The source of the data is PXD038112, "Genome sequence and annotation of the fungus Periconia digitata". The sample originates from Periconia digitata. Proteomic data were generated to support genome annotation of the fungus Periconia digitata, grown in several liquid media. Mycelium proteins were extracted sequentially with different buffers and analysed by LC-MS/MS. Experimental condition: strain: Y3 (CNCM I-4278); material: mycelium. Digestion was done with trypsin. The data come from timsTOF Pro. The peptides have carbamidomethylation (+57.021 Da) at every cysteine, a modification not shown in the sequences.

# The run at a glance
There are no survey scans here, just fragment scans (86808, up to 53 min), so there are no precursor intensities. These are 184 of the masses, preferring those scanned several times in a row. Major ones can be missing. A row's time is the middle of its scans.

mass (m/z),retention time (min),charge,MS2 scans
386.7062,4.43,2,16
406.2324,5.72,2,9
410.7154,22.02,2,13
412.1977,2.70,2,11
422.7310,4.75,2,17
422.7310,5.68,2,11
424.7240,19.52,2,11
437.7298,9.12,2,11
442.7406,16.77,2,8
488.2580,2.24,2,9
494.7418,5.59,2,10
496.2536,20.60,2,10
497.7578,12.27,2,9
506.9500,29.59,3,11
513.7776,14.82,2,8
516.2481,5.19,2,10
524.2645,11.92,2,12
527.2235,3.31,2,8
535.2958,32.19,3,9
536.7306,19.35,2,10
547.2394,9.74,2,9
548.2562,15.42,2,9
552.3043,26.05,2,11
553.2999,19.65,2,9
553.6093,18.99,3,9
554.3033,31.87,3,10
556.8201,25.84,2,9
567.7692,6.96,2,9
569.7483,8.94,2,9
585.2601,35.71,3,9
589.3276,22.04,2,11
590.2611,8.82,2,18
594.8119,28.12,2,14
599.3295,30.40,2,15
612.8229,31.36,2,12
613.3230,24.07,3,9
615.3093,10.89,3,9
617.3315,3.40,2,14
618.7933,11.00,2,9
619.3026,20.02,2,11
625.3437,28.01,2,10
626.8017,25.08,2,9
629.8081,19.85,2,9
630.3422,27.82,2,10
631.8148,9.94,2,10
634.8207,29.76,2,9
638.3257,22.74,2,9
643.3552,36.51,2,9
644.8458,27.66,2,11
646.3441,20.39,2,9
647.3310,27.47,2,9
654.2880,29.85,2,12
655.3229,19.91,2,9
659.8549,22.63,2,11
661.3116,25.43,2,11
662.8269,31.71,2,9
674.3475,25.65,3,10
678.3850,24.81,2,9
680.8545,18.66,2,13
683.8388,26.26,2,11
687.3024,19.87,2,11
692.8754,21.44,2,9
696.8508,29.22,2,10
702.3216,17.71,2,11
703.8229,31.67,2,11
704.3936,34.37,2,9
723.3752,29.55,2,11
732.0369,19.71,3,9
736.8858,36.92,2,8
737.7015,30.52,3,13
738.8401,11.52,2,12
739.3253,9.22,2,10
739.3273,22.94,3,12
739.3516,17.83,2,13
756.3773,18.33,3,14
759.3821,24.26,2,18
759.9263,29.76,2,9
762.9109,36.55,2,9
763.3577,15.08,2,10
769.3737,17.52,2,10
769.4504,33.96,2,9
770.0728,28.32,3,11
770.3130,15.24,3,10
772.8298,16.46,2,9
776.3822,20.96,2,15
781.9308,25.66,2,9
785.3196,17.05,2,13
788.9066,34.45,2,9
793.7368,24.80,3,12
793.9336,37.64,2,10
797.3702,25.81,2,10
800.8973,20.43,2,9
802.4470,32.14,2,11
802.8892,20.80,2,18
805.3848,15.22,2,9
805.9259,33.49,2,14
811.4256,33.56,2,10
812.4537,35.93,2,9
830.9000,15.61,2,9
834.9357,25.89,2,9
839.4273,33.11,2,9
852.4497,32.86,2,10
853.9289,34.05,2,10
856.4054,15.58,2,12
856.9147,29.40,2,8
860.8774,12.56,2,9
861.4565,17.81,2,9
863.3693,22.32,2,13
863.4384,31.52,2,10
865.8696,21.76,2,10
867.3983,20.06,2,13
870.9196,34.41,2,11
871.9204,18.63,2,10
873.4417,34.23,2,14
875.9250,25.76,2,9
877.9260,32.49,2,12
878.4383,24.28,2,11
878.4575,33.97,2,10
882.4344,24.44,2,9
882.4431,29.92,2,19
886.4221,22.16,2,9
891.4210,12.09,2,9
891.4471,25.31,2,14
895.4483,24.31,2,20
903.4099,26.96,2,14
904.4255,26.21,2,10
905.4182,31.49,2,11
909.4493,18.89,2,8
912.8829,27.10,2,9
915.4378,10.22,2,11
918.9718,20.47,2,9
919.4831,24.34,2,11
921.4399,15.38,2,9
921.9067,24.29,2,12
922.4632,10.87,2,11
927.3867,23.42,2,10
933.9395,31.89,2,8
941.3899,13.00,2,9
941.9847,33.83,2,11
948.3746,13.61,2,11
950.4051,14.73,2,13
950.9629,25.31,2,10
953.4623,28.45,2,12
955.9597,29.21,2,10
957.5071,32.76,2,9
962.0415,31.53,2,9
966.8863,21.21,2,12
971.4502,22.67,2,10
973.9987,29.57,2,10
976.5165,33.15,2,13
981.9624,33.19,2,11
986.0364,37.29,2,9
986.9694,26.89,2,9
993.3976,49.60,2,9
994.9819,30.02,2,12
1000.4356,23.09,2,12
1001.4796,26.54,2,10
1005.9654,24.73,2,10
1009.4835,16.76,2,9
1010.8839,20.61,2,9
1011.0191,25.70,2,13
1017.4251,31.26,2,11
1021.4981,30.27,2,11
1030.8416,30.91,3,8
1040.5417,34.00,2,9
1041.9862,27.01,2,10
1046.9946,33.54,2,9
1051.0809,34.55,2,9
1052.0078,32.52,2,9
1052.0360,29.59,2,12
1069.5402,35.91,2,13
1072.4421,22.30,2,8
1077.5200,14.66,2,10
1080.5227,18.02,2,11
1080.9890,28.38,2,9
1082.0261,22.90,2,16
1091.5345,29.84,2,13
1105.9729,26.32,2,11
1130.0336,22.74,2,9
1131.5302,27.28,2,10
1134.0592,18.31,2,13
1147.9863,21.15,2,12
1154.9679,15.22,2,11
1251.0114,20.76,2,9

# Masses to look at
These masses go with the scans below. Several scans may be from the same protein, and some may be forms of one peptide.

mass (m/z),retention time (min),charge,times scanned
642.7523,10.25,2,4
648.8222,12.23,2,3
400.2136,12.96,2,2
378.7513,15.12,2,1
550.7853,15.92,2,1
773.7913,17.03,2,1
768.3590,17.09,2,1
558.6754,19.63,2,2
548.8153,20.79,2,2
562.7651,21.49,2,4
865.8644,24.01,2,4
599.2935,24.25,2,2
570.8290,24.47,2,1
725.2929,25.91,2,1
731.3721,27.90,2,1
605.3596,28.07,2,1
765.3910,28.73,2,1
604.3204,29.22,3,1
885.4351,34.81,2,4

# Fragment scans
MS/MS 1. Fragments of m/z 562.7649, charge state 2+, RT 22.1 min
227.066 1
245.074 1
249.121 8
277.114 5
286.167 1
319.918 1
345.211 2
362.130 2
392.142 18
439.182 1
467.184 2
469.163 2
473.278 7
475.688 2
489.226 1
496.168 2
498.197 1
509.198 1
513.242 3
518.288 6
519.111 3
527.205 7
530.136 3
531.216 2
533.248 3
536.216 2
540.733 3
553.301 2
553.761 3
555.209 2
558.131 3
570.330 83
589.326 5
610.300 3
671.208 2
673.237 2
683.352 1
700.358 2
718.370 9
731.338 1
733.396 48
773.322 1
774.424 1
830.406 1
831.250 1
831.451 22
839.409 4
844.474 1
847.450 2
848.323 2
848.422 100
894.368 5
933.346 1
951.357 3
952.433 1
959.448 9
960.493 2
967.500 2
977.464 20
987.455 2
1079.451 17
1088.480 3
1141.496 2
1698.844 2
Assignments:
  473.278 y4
  570.330 y5
  733.396 y6
  848.422 y7
  977.464 y8
  489.226 y8++
  277.114 b2
  392.142 b3
  555.209 b4
  553.301 y5-NH3
  830.406 y7-H2O
  959.448 y8-H2O
  249.121 a2
  553.761 precursor-H2O++
  227.066 int(ED-H2O)
  245.074 int(ED)
Best match: FEDYPQLGR (99%)
Source protein: Elongation factor 1-alpha (PDIGIT_LOCUS4892, A0A9W4UAL4)

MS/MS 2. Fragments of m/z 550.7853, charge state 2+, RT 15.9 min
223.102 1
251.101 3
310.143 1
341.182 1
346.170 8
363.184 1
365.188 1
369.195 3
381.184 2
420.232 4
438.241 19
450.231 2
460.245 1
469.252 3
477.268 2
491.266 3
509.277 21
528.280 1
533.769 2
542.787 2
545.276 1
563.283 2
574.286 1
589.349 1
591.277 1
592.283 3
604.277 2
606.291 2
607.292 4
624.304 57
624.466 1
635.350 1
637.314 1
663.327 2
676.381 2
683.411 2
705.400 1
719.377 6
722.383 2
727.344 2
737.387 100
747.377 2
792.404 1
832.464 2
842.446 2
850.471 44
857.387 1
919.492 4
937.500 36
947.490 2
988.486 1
Assignments:
  438.241 y4
  509.277 y5
  624.304 y6
  737.387 y7
  369.195 y7++
  850.471 y8
  937.500 y9
  469.252 y9++
  251.101 b2
  477.268 b4
  663.327 b6
  420.232 y4-H2O
  606.291 y6-H2O
  719.377 y7-H2O
  832.464 y8-H2O
  919.492 y9-H2O
  460.245 y9-H2O++
  346.170 b3-H2O
  574.286 b5-H2O
Best match: YSILDAPGHK (99%)
Source protein: Elongation factor 1-alpha (PDIGIT_LOCUS4892, A0A9W4UAL4)

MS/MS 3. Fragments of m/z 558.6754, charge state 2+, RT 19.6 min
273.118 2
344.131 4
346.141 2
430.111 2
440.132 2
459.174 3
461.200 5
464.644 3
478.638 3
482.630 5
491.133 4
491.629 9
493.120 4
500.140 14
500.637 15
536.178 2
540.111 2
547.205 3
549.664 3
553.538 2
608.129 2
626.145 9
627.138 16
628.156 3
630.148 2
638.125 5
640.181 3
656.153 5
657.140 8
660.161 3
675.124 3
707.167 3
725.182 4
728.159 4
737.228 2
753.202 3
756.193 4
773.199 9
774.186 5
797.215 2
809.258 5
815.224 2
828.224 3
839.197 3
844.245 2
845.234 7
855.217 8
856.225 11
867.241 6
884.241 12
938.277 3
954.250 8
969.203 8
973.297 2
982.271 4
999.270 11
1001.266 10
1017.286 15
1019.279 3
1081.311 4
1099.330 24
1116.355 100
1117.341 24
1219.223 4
Assignments:
  461.200 y4
  773.199 y7
  844.245 y8
  273.118 b3
  656.153 b7
  753.202 b8
  884.241 b9
  999.270 b10
  346.141 y3-H2O
  628.156 a7
  549.664 precursor-H2O++
  1116.355 precursor
Best match: SGQADGSPMDV with an iron(III) ion in place of three protons (+52.911 Da) (unlocalised) (40%)
Source protein: HMA domain-containing protein (PDIGIT_LOCUS11332, A0A9W4ULJ5), if the peptide is right

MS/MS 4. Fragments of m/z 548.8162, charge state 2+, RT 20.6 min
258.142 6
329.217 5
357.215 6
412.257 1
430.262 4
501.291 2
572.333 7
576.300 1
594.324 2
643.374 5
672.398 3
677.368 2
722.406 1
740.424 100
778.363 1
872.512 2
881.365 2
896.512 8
Assignments:
  430.262 y4
  501.291 y5
  572.333 y6
  643.374 y7
  740.424 y8
  896.512 y10
  258.142 b3
  357.215 b4
  412.257 y4-H2O
  722.406 y8-H2O
  329.217 a4
Best match: SLGVPAAAPSVK (99%)
Source protein: Elongation factor 1-alpha (PDIGIT_LOCUS4892, A0A9W4UAL4)

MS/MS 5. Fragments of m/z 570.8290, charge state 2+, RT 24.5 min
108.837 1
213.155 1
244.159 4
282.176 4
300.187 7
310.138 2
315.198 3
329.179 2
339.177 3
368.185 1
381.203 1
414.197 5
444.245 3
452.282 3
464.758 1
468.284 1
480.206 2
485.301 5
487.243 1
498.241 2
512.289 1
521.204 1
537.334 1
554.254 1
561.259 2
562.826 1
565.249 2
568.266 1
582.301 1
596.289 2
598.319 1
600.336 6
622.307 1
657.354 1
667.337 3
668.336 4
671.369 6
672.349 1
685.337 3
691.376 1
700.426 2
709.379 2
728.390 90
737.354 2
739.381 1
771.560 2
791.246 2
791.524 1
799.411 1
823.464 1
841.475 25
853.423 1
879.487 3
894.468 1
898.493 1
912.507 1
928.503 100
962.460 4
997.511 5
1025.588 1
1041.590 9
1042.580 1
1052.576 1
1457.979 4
Assignments:
  315.198 y3
  485.301 y5
  600.336 y6
  671.369 y7
  728.390 y8
  841.475 y9
  928.503 y10
  464.758 y10++
  1041.590 y11
  300.187 b3
  468.284 y5-NH3
  823.464 y9-H2O
  512.289 y11-H2O++
  282.176 b3-H2O
  452.282 b5-H2O
  709.379 b8-H2O
  879.487 b10-H2O
  329.179 int(SIGA)
Best match: VLSIGADAVAPK (99%)
Source protein: Elongation factor 1-alpha (PDIGIT_LOCUS4892, A0A9W4UAL4)

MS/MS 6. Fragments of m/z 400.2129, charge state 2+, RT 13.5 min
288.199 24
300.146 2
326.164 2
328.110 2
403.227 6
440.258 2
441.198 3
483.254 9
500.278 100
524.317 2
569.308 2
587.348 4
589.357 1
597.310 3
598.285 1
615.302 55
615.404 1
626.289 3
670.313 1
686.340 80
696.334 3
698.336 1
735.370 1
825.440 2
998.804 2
Assignments:
  288.199 y2
  403.227 y3
  500.278 y4
  615.302 y5
  483.254 y4-NH3
  597.310 y5-H2O
  598.285 y5-NH3
  441.198 int(LDPD)
Best match: ALDPDLR (85%)
Source protein: Arrestin-like N-terminal domain-containing protein (PDIGIT_LOCUS943, A0A9W4U3Z4)

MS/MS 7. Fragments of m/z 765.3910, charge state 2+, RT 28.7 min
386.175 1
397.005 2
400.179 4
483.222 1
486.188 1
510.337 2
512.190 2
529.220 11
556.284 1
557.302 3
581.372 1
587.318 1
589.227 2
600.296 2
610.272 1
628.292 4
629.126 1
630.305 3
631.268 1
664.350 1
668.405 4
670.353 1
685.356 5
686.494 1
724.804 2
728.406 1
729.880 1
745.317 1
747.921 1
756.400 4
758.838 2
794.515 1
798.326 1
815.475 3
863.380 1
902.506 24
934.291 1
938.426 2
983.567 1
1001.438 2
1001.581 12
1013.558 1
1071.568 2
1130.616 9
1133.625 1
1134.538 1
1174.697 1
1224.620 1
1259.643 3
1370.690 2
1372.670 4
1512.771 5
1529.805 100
Assignments:
  510.337 y4
  581.372 y5
  668.405 y6
  815.475 y7
  902.506 y8
  1001.581 y9
  1130.616 y10
  1259.643 y11
  729.880 y13++
  400.179 b4
  529.220 b5
  628.292 b6
  983.567 y9-H2O
  557.302 y10-NH3++
  1370.690 y12-NH3
  685.356 y12-H2O++
  512.190 b5-NH3
  610.272 b6-H2O
  600.296 a6
  756.400 precursor-H2O++
Best match: AAQEEVSFSALLHK (99%)
Source protein: Elongation factor 1-alpha (PDIGIT_LOCUS4892, A0A9W4UAL4)

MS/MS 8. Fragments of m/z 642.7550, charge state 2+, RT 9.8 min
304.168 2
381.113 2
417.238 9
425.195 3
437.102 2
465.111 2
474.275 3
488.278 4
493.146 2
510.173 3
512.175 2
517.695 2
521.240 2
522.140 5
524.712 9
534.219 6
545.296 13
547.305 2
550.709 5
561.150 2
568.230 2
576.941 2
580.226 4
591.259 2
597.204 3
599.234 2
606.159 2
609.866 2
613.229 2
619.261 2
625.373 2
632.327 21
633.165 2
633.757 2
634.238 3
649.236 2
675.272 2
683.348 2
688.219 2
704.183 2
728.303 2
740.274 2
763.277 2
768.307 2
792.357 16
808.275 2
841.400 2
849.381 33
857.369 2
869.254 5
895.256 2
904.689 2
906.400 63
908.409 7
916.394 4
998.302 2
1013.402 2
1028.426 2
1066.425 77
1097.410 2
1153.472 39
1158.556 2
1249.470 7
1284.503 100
Assignments:
  417.238 y3
  488.278 y4
  545.296 y5
  632.327 y6
  792.357 y7
  849.381 y8
  425.195 y8++
  906.400 y9
  1066.425 y10
  1153.472 y11
  493.146 b5
  524.712 y10-H2O++
  568.230 y11-H2O++
  633.757 precursor-H2O++
  634.238 precursor-NH3++
  1284.503 precursor
Best match: MSCGGCSGAIER (99%)
Source protein: HMA domain-containing protein (PDIGIT_LOCUS11332, A0A9W4ULJ5)

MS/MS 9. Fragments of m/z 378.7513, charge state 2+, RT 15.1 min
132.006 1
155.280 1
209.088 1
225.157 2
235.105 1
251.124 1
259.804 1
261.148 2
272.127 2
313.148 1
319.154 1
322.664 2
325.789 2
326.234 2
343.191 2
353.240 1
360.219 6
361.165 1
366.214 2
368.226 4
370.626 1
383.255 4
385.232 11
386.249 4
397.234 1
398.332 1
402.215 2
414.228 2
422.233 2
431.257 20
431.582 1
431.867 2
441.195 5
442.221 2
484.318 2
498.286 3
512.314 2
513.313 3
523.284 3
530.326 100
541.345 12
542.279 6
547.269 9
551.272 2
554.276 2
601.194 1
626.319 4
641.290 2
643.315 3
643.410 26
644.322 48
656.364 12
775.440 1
Assignments:
  360.219 y3
  431.257 y4
  530.326 y5
  643.410 y6
  343.191 y3-NH3
  414.228 y4-NH3
  513.313 y5-NH3
Best match: LIVAVNK (90%)
Source protein: Elongation factor 1-alpha (PDIGIT_LOCUS4892, A0A9W4UAL4)

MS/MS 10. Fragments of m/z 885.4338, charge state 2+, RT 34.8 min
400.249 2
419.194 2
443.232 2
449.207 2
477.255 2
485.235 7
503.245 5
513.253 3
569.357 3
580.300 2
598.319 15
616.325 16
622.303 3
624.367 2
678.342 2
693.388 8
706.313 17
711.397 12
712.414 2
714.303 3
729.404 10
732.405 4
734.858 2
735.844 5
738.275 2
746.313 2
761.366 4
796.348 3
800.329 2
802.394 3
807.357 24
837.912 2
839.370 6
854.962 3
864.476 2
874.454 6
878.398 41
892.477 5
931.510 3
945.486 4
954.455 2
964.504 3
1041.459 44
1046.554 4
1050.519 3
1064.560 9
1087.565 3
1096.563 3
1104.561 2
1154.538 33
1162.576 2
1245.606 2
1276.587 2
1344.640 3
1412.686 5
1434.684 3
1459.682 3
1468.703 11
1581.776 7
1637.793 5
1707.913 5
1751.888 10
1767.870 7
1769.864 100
Assignments:
  419.194 y3
  706.313 y6
  807.357 y7
  878.398 y8
  1041.459 y9
  1154.538 y10
  1468.703 y14
  734.858 y14++
  1581.776 y15
  503.245 b6
  616.325 b7
  729.404 b8
  892.477 b9
  1064.560 b11
  485.235 b6-H2O
  598.319 b7-H2O
  711.397 b8-H2O
  874.454 b9-H2O
  945.486 b10-H2O
  1046.554 b11-H2O
  864.476 a9
  1769.864 precursor
Best match: STLGGSILYATGMVDER (99%)
Source protein: Elongation factor 1-alpha (PDIGIT_LOCUS4892, A0A9W4UAL4)

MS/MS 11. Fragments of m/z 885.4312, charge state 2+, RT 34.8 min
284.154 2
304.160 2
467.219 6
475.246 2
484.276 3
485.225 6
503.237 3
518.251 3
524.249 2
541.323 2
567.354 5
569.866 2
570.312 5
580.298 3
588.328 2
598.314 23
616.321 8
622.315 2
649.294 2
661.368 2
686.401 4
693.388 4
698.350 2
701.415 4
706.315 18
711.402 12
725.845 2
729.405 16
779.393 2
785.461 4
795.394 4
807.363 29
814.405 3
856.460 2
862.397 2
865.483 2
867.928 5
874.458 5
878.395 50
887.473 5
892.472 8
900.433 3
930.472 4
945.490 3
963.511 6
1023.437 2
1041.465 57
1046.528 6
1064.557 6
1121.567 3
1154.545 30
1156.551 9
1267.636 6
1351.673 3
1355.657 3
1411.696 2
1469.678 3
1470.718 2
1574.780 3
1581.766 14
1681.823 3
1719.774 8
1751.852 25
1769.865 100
Same precursor as scan 10 and at about the same time. Shared peaks include that scan's b9, b11, y6, y7, y8, y9, y10 and y15.
Assignments:
  304.160 y2
  518.251 y4
  649.294 y5
  706.315 y6
  807.363 y7
  878.395 y8
  1041.465 y9
  1154.545 y10
  1267.636 y11
  1411.696 y13
  1581.766 y15
  503.237 b6
  616.321 b7
  729.405 b8
  892.472 b9
  963.511 b10
  1064.557 b11
  1121.567 b12
  1351.673 b14
  1023.437 y9-H2O
  725.845 y14-H2O++
  284.154 b3-H2O
  485.225 b6-H2O
  598.314 b7-H2O
  711.402 b8-H2O
  874.458 b9-H2O
  945.490 b10-H2O
  1046.528 b11-H2O
  475.246 a6
  588.328 a7
  701.415 a8
  1769.865 precursor
Best match: STLGGSILYATGMVDER (99%)
Source protein: Elongation factor 1-alpha (PDIGIT_LOCUS4892, A0A9W4UAL4)

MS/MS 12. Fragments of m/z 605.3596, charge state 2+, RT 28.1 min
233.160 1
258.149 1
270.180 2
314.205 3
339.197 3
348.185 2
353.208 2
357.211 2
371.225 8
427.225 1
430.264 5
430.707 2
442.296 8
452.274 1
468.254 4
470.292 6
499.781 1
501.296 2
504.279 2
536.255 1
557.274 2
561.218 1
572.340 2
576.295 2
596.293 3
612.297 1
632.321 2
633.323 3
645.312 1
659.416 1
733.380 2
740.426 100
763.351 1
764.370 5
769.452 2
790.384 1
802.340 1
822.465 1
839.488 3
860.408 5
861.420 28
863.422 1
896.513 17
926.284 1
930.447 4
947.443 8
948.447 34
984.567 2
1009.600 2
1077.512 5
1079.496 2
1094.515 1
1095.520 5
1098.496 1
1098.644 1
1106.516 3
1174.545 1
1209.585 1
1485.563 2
Against scan 4, this peptide measures about 113.09 Da heavier. Recurring here: that scan's y4, y5, y6, y8 and y10. Moved by the same mass: scan 4's b3 to 371.225 (b4 here), b4 to 470.292 (b5 here).
Assignments:
  430.264 y4
  501.296 y5
  572.340 y6
  740.426 y8
  839.488 y9
  896.513 y10
  1009.600 y11
  314.205 b3
  371.225 b4
  470.292 b5
  822.465 y9-NH3
  442.296 a5
  270.180 int(LGV)
  357.211 int(SLGV)
Best match: LSLGVPAAAPSVK (99%)
Source protein: Elongation factor 1-alpha (PDIGIT_LOCUS4892, A0A9W4UAL4)

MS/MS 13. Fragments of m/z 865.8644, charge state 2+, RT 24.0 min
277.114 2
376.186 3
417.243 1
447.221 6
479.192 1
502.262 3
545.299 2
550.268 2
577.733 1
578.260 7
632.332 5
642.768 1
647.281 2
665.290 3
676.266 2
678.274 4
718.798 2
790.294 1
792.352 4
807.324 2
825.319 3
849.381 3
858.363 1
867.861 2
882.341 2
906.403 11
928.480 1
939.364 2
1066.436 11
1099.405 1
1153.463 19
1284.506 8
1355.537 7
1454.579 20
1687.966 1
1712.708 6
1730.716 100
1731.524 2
Relative to scan 8, the neutral mass is about 446.22 Da heavier. Recurring here: scan 8's y3, y5, y6, y7, y8, y9, y10 and y11. Shifted by that mass: that scan's b5 to 939.364 (b9 here).
Assignments:
  417.243 y3
  545.299 y5
  632.332 y6
  792.352 y7
  849.381 y8
  906.403 y9
  1066.436 y10
  1153.463 y11
  1284.506 y12
  1355.537 y13
  678.274 y13++
  277.114 b2
  376.186 b3
  447.221 b4
  578.260 b5
  665.290 b6
  825.319 b7
  882.341 b8
  939.364 b9
  1099.405 b10
  718.798 y14-H2O++
  647.281 b6-H2O
  550.268 a5
  1730.716 precursor
Best match: FEVAMSCGGCSGAIER (99%)
Source protein: HMA domain-containing protein (PDIGIT_LOCUS11332, A0A9W4ULJ5)

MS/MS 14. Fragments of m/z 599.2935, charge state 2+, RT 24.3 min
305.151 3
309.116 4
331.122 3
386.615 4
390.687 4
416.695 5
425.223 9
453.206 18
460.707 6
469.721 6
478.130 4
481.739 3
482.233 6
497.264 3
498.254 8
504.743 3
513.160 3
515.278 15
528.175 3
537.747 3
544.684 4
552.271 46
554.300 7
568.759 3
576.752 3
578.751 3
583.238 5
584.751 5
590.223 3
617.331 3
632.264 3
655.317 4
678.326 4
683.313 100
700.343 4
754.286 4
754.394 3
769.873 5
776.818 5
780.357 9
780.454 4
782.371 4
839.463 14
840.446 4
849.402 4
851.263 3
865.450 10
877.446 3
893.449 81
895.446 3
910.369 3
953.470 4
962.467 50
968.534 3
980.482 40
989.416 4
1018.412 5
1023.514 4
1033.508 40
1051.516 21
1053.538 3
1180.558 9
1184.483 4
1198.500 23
Assignments:
  515.278 y5
  453.206 b4
  552.271 b5
  683.313 b6
  780.357 b7
  390.687 b7++
  893.449 b8
  980.482 b9
  1051.516 b10
  497.264 y5-H2O
  498.254 y5-NH3
  962.467 b9-H2O
  481.739 b9-H2O++
  1033.508 b10-H2O
  655.317 a6
  865.450 a8
Best match: TDVHVMPISAQ (99%)
Source protein: Elongation factor 1-alpha (PDIGIT_LOCUS4892, A0A9W4UAL4)

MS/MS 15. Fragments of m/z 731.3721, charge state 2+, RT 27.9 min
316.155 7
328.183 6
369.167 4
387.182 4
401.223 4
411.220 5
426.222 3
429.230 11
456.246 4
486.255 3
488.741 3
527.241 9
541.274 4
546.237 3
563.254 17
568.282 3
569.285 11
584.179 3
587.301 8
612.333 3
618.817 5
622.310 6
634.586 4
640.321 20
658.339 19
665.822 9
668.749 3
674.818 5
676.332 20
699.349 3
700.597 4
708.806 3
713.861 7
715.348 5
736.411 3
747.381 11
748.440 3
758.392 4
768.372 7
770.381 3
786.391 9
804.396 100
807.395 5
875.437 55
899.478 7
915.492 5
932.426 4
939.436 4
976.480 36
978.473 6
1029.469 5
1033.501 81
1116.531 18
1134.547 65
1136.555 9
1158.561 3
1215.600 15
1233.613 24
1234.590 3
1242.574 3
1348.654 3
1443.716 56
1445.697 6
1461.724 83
Assignments:
  563.254 y4
  676.332 y5
  747.381 y6
  804.396 y7
  875.437 y8
  976.480 y9
  488.741 y9++
  1033.501 y10
  1134.547 y11
  1233.613 y12
  1348.654 y13
  674.818 y13++
  328.183 b3
  429.230 b4
  486.255 b5
  587.301 b6
  658.339 b7
  715.348 b8
  786.391 b9
  899.478 b10
  1158.561 b12
  546.237 y4-NH3
  1116.531 y11-H2O
  1215.600 y12-H2O
  665.822 y13-H2O++
  411.220 b4-H2O
  569.285 b6-H2O
  640.321 b7-H2O
  768.372 b9-H2O
  758.392 a9
  1461.724 precursor
Best match: LDVTGTAGALCVER (99%)
Source protein: Elongation factor 1-alpha (PDIGIT_LOCUS4892, A0A9W4UAL4)

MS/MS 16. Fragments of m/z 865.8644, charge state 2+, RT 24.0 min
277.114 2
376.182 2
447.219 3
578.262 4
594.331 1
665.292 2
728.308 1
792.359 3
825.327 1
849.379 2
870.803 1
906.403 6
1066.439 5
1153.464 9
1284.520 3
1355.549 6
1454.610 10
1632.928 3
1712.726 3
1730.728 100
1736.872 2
Same precursor as scan 13 and at about the same time. Recurring here: scan 13's b7, y7, y8, y9, y10, y11, y12 and y13.
Assignments:
  792.359 y7
  849.379 y8
  906.403 y9
  1066.439 y10
  1153.464 y11
  1284.520 y12
  1355.549 y13
  1454.610 y14
  277.114 b2
  376.182 b3
  447.219 b4
  578.262 b5
  665.292 b6
  825.327 b7
  1730.728 precursor
Best match: FEVAMSCGGCSGAIER (99%)
Source protein: HMA domain-containing protein (PDIGIT_LOCUS11332, A0A9W4ULJ5)

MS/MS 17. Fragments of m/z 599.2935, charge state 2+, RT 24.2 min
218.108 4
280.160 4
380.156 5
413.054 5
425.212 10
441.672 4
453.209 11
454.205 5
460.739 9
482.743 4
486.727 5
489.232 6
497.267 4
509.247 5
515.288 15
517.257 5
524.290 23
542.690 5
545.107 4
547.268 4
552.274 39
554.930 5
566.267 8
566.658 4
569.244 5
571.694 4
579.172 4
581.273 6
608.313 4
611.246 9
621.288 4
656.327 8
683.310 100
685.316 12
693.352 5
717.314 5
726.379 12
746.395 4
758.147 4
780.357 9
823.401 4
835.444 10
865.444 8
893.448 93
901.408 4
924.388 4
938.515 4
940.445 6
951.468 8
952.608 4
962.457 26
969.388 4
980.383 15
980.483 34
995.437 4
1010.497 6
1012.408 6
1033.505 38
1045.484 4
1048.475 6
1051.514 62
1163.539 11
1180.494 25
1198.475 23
Same precursor as scan 14 and at about the same time. Recurring here: that scan's b4, b5, b6, b7, b8, b9, b10 and y5.
Assignments:
  218.108 y2
  515.288 y5
  453.209 b4
  552.274 b5
  683.310 b6
  780.357 b7
  893.448 b8
  980.483 b9
  1051.514 b10
  497.267 y5-H2O
  482.743 y9-NH3++
  962.457 b9-H2O
  1033.505 b10-H2O
  517.257 b10-H2O++
  425.212 a4
Best match: TDVHVMPISAQ (99%)
Source protein: Elongation factor 1-alpha (PDIGIT_LOCUS4892, A0A9W4UAL4)

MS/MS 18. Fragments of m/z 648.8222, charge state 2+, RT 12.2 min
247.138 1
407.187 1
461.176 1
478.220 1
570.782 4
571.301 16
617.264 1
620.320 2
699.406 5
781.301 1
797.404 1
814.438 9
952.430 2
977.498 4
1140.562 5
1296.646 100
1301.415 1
Assignments:
  699.406 y6
  814.438 y7
  977.498 y8
  1140.562 y9
  570.782 y9++
  620.320 y10++
  952.430 b8
  797.404 y7-NH3
  1296.646 precursor
  407.187 int(YDK)
Best match: GVYYDKPEVAR (99%)
Source protein: IgA peptidase M64-domain-containing protein (PDIGIT_LOCUS7472, A0A9W4XJN3)

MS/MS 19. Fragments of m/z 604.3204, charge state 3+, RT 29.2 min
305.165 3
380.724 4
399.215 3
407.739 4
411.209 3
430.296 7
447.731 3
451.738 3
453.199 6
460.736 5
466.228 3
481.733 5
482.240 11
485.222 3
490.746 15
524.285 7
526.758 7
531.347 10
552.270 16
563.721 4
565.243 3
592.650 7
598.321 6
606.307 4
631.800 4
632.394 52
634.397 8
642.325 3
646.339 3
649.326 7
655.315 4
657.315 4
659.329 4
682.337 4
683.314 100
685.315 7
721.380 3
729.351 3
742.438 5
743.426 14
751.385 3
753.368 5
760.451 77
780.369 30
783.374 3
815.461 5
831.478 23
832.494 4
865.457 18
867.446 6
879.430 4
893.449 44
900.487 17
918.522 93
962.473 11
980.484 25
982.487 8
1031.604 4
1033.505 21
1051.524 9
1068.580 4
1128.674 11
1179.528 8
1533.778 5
Against scan 14, this peptide measures about 613.37 Da heavier. The peaks in common include that scan's b4, b5, b6, b7, b8, b9 and b10.
Assignments:
  430.296 y4
  531.347 y5
  632.394 y6
  760.451 y7
  380.724 y7++
  831.478 y8
  918.522 y9
  1031.604 y10
  1128.674 y11
  453.199 b4
  552.270 b5
  683.314 b6
  780.369 b7
  893.449 b8
  980.484 b9
  490.746 b9++
  1051.524 b10
  742.438 y7-H2O
  743.426 y7-NH3
  407.739 y8-NH3++
  962.473 b9-H2O
  481.733 b9-H2O++
  1033.505 b10-H2O
  631.800 b12-H2O++
  682.337 b13-H2O++
  1533.778 b15-H2O
  655.315 a6
  865.457 a8
  598.321 precursor-H2O+++
Best match: TDVHVMPISAQTTIGIK (99%)
Source protein: Elongation factor 1-alpha (PDIGIT_LOCUS4892, A0A9W4UAL4)

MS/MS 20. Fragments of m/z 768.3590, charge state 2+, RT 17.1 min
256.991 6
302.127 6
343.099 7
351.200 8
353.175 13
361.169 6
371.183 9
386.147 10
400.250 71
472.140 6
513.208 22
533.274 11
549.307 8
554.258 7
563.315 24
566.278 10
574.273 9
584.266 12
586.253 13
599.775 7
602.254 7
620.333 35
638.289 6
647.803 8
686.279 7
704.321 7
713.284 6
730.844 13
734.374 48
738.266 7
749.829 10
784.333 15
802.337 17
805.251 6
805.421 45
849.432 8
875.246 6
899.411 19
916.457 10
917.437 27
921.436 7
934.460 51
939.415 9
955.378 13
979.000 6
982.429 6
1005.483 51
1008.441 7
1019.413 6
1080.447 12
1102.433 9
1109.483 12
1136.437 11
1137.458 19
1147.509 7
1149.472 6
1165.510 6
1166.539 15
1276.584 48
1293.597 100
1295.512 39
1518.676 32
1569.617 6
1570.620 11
Assignments:
  400.250 y4
  563.315 y5
  620.333 y6
  734.374 y7
  805.421 y8
  934.460 y9
  1005.483 y10
  1165.510 y11
  1293.597 y12
  371.183 b3
  602.254 b5
  802.337 b7
  1136.437 b10
  916.457 y9-H2O
  917.437 y9-NH3
  1147.509 y11-H2O
  574.273 y11-H2O++
  1276.584 y12-NH3
  638.289 y12-H2O++
  353.175 b3-H2O
  513.208 b4-H2O
  713.284 b6-H2O
  784.333 b7-H2O
  955.378 b9-H2O
Best match: ELQCAEANGYPGVK (99%)
Source protein: Nucleotide-diphospho-sugar transferase domain-containing protein (PDIGIT_LOCUS4803, A0A9W4U9E0)

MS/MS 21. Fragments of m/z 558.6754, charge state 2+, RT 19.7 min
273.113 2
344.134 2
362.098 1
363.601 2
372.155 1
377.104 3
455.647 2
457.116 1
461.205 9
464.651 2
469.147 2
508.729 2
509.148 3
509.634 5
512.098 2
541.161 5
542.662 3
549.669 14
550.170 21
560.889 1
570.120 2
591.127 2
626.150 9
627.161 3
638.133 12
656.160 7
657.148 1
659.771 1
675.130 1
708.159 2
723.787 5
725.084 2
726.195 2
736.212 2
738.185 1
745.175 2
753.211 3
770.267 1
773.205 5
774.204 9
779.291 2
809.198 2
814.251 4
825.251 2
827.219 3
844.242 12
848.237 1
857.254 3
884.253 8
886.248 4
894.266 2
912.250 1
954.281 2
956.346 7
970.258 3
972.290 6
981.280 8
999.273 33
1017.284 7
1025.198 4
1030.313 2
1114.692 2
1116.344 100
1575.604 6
Assignments:
  461.205 y4
  773.205 y7
  844.242 y8
  972.290 y9
  512.098 b5
  656.160 b7
  753.211 b8
  884.253 b9
  999.273 b10
  954.281 y9-H2O
  638.133 b7-H2O
  981.280 b10-H2O
  549.669 precursor-H2O++
  550.170 precursor-NH3++
Best match: SGQADGSPMDV + an iron(III) ion in place of three protons (+52.911 Da) (site open) (90%)
Source protein: HMA domain-containing protein (PDIGIT_LOCUS11332, A0A9W4ULJ5)

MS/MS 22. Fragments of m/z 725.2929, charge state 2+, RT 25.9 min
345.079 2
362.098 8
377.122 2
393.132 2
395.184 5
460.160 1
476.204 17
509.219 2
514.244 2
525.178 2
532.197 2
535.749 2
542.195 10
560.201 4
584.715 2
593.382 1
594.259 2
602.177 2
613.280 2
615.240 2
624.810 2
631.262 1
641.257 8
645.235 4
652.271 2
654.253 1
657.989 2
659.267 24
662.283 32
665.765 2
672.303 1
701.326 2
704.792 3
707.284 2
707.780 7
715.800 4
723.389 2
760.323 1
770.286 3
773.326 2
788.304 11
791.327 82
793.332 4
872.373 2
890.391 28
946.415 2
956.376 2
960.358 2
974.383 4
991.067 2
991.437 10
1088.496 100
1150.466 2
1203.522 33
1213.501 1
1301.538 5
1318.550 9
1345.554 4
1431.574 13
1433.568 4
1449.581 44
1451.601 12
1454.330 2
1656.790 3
Assignments:
  476.204 y4
  662.283 y5
  791.327 y6
  890.391 y7
  991.437 y8
  1088.496 y9
  1203.522 y10
  1318.550 y11
  362.098 b3
  560.201 b5
  659.267 b6
  788.304 b7
  974.383 b8
  773.326 y6-H2O
  872.373 y7-H2O
  535.749 y9-H2O++
  1301.538 y11-NH3
  542.195 b5-H2O
  641.257 b6-H2O
  770.286 b7-H2O
  956.376 b8-H2O
  1449.581 precursor
Best match: MDDPTVEWGEDR (99%)
Source protein: Elongation factor 1-alpha (PDIGIT_LOCUS4892, A0A9W4UAL4)

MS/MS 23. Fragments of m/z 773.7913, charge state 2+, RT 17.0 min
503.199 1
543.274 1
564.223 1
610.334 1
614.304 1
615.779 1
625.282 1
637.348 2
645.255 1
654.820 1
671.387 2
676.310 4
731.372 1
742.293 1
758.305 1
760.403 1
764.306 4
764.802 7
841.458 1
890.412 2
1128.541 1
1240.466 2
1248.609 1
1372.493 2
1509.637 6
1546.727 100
Assignments: -
Best match: no confident match

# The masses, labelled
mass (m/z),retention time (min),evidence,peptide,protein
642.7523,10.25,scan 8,MSCGGCSGAIER,HMA domain-containing protein (A0A9W4ULJ5)
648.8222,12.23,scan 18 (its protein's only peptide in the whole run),GVYYDKPEVAR,IgA peptidase M64-domain-containing protein (A0A9W4XJN3) (rests on one peptide)
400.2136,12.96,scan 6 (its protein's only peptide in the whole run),ALDPDLR,Arrestin-like N-terminal domain-containing protein (A0A9W4U3Z4) (rests on one peptide)
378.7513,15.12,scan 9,LIVAVNK,Elongation factor 1-alpha (A0A9W4UAL4)
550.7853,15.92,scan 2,YSILDAPGHK,Elongation factor 1-alpha (A0A9W4UAL4)
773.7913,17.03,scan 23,unknown,-
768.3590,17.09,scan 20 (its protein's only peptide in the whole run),ELQCAEANGYPGVK,Nucleotide-diphospho-sugar transferase domain-containing protein (A0A9W4U9E0) (rests on one peptide)
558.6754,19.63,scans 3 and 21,SGQADGSPMDV with an iron(III) ion in place of three protons (+52.911 Da); the site is not settled,HMA domain-containing protein (A0A9W4ULJ5)
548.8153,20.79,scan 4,SLGVPAAAPSVK,Elongation factor 1-alpha (A0A9W4UAL4)
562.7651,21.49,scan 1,FEDYPQLGR,Elongation factor 1-alpha (A0A9W4UAL4)
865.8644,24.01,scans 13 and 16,FEVAMSCGGCSGAIER,HMA domain-containing protein (A0A9W4ULJ5)
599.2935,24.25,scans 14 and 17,TDVHVMPISAQ,Elongation factor 1-alpha (A0A9W4UAL4)
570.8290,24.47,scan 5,VLSIGADAVAPK,Elongation factor 1-alpha (A0A9W4UAL4)
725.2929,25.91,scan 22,MDDPTVEWGEDR,Elongation factor 1-alpha (A0A9W4UAL4)
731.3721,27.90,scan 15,LDVTGTAGALCVER,Elongation factor 1-alpha (A0A9W4UAL4)
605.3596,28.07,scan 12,LSLGVPAAAPSVK,Elongation factor 1-alpha (A0A9W4UAL4)
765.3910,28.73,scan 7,AAQEEVSFSALLHK,Elongation factor 1-alpha (A0A9W4UAL4)
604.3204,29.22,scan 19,TDVHVMPISAQTTIGIK,Elongation factor 1-alpha (A0A9W4UAL4)
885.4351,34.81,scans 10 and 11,STLGGSILYATGMVDER,Elongation factor 1-alpha (A0A9W4UAL4)

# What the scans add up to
- Scans 1, 2, 4, 5, 7, 9, 10, 11, 12, 14, 15, 17, 19 and 22: 12 peptides of Elongation factor 1-alpha (PDIGIT_LOCUS4892, A0A9W4UAL4). These scans cover residues 163-174, 184-196, 294-310, 360-369, 421-439, 460-476, 627-640 and 666-688 of its 718 residues.
- Scans 8, 13, 16 and 21: 3 peptides of HMA domain-containing protein (PDIGIT_LOCUS11332, A0A9W4ULJ5). These scans cover residues 8-23 and 69-79 of its 79 residues. Scan 3 may belong here too.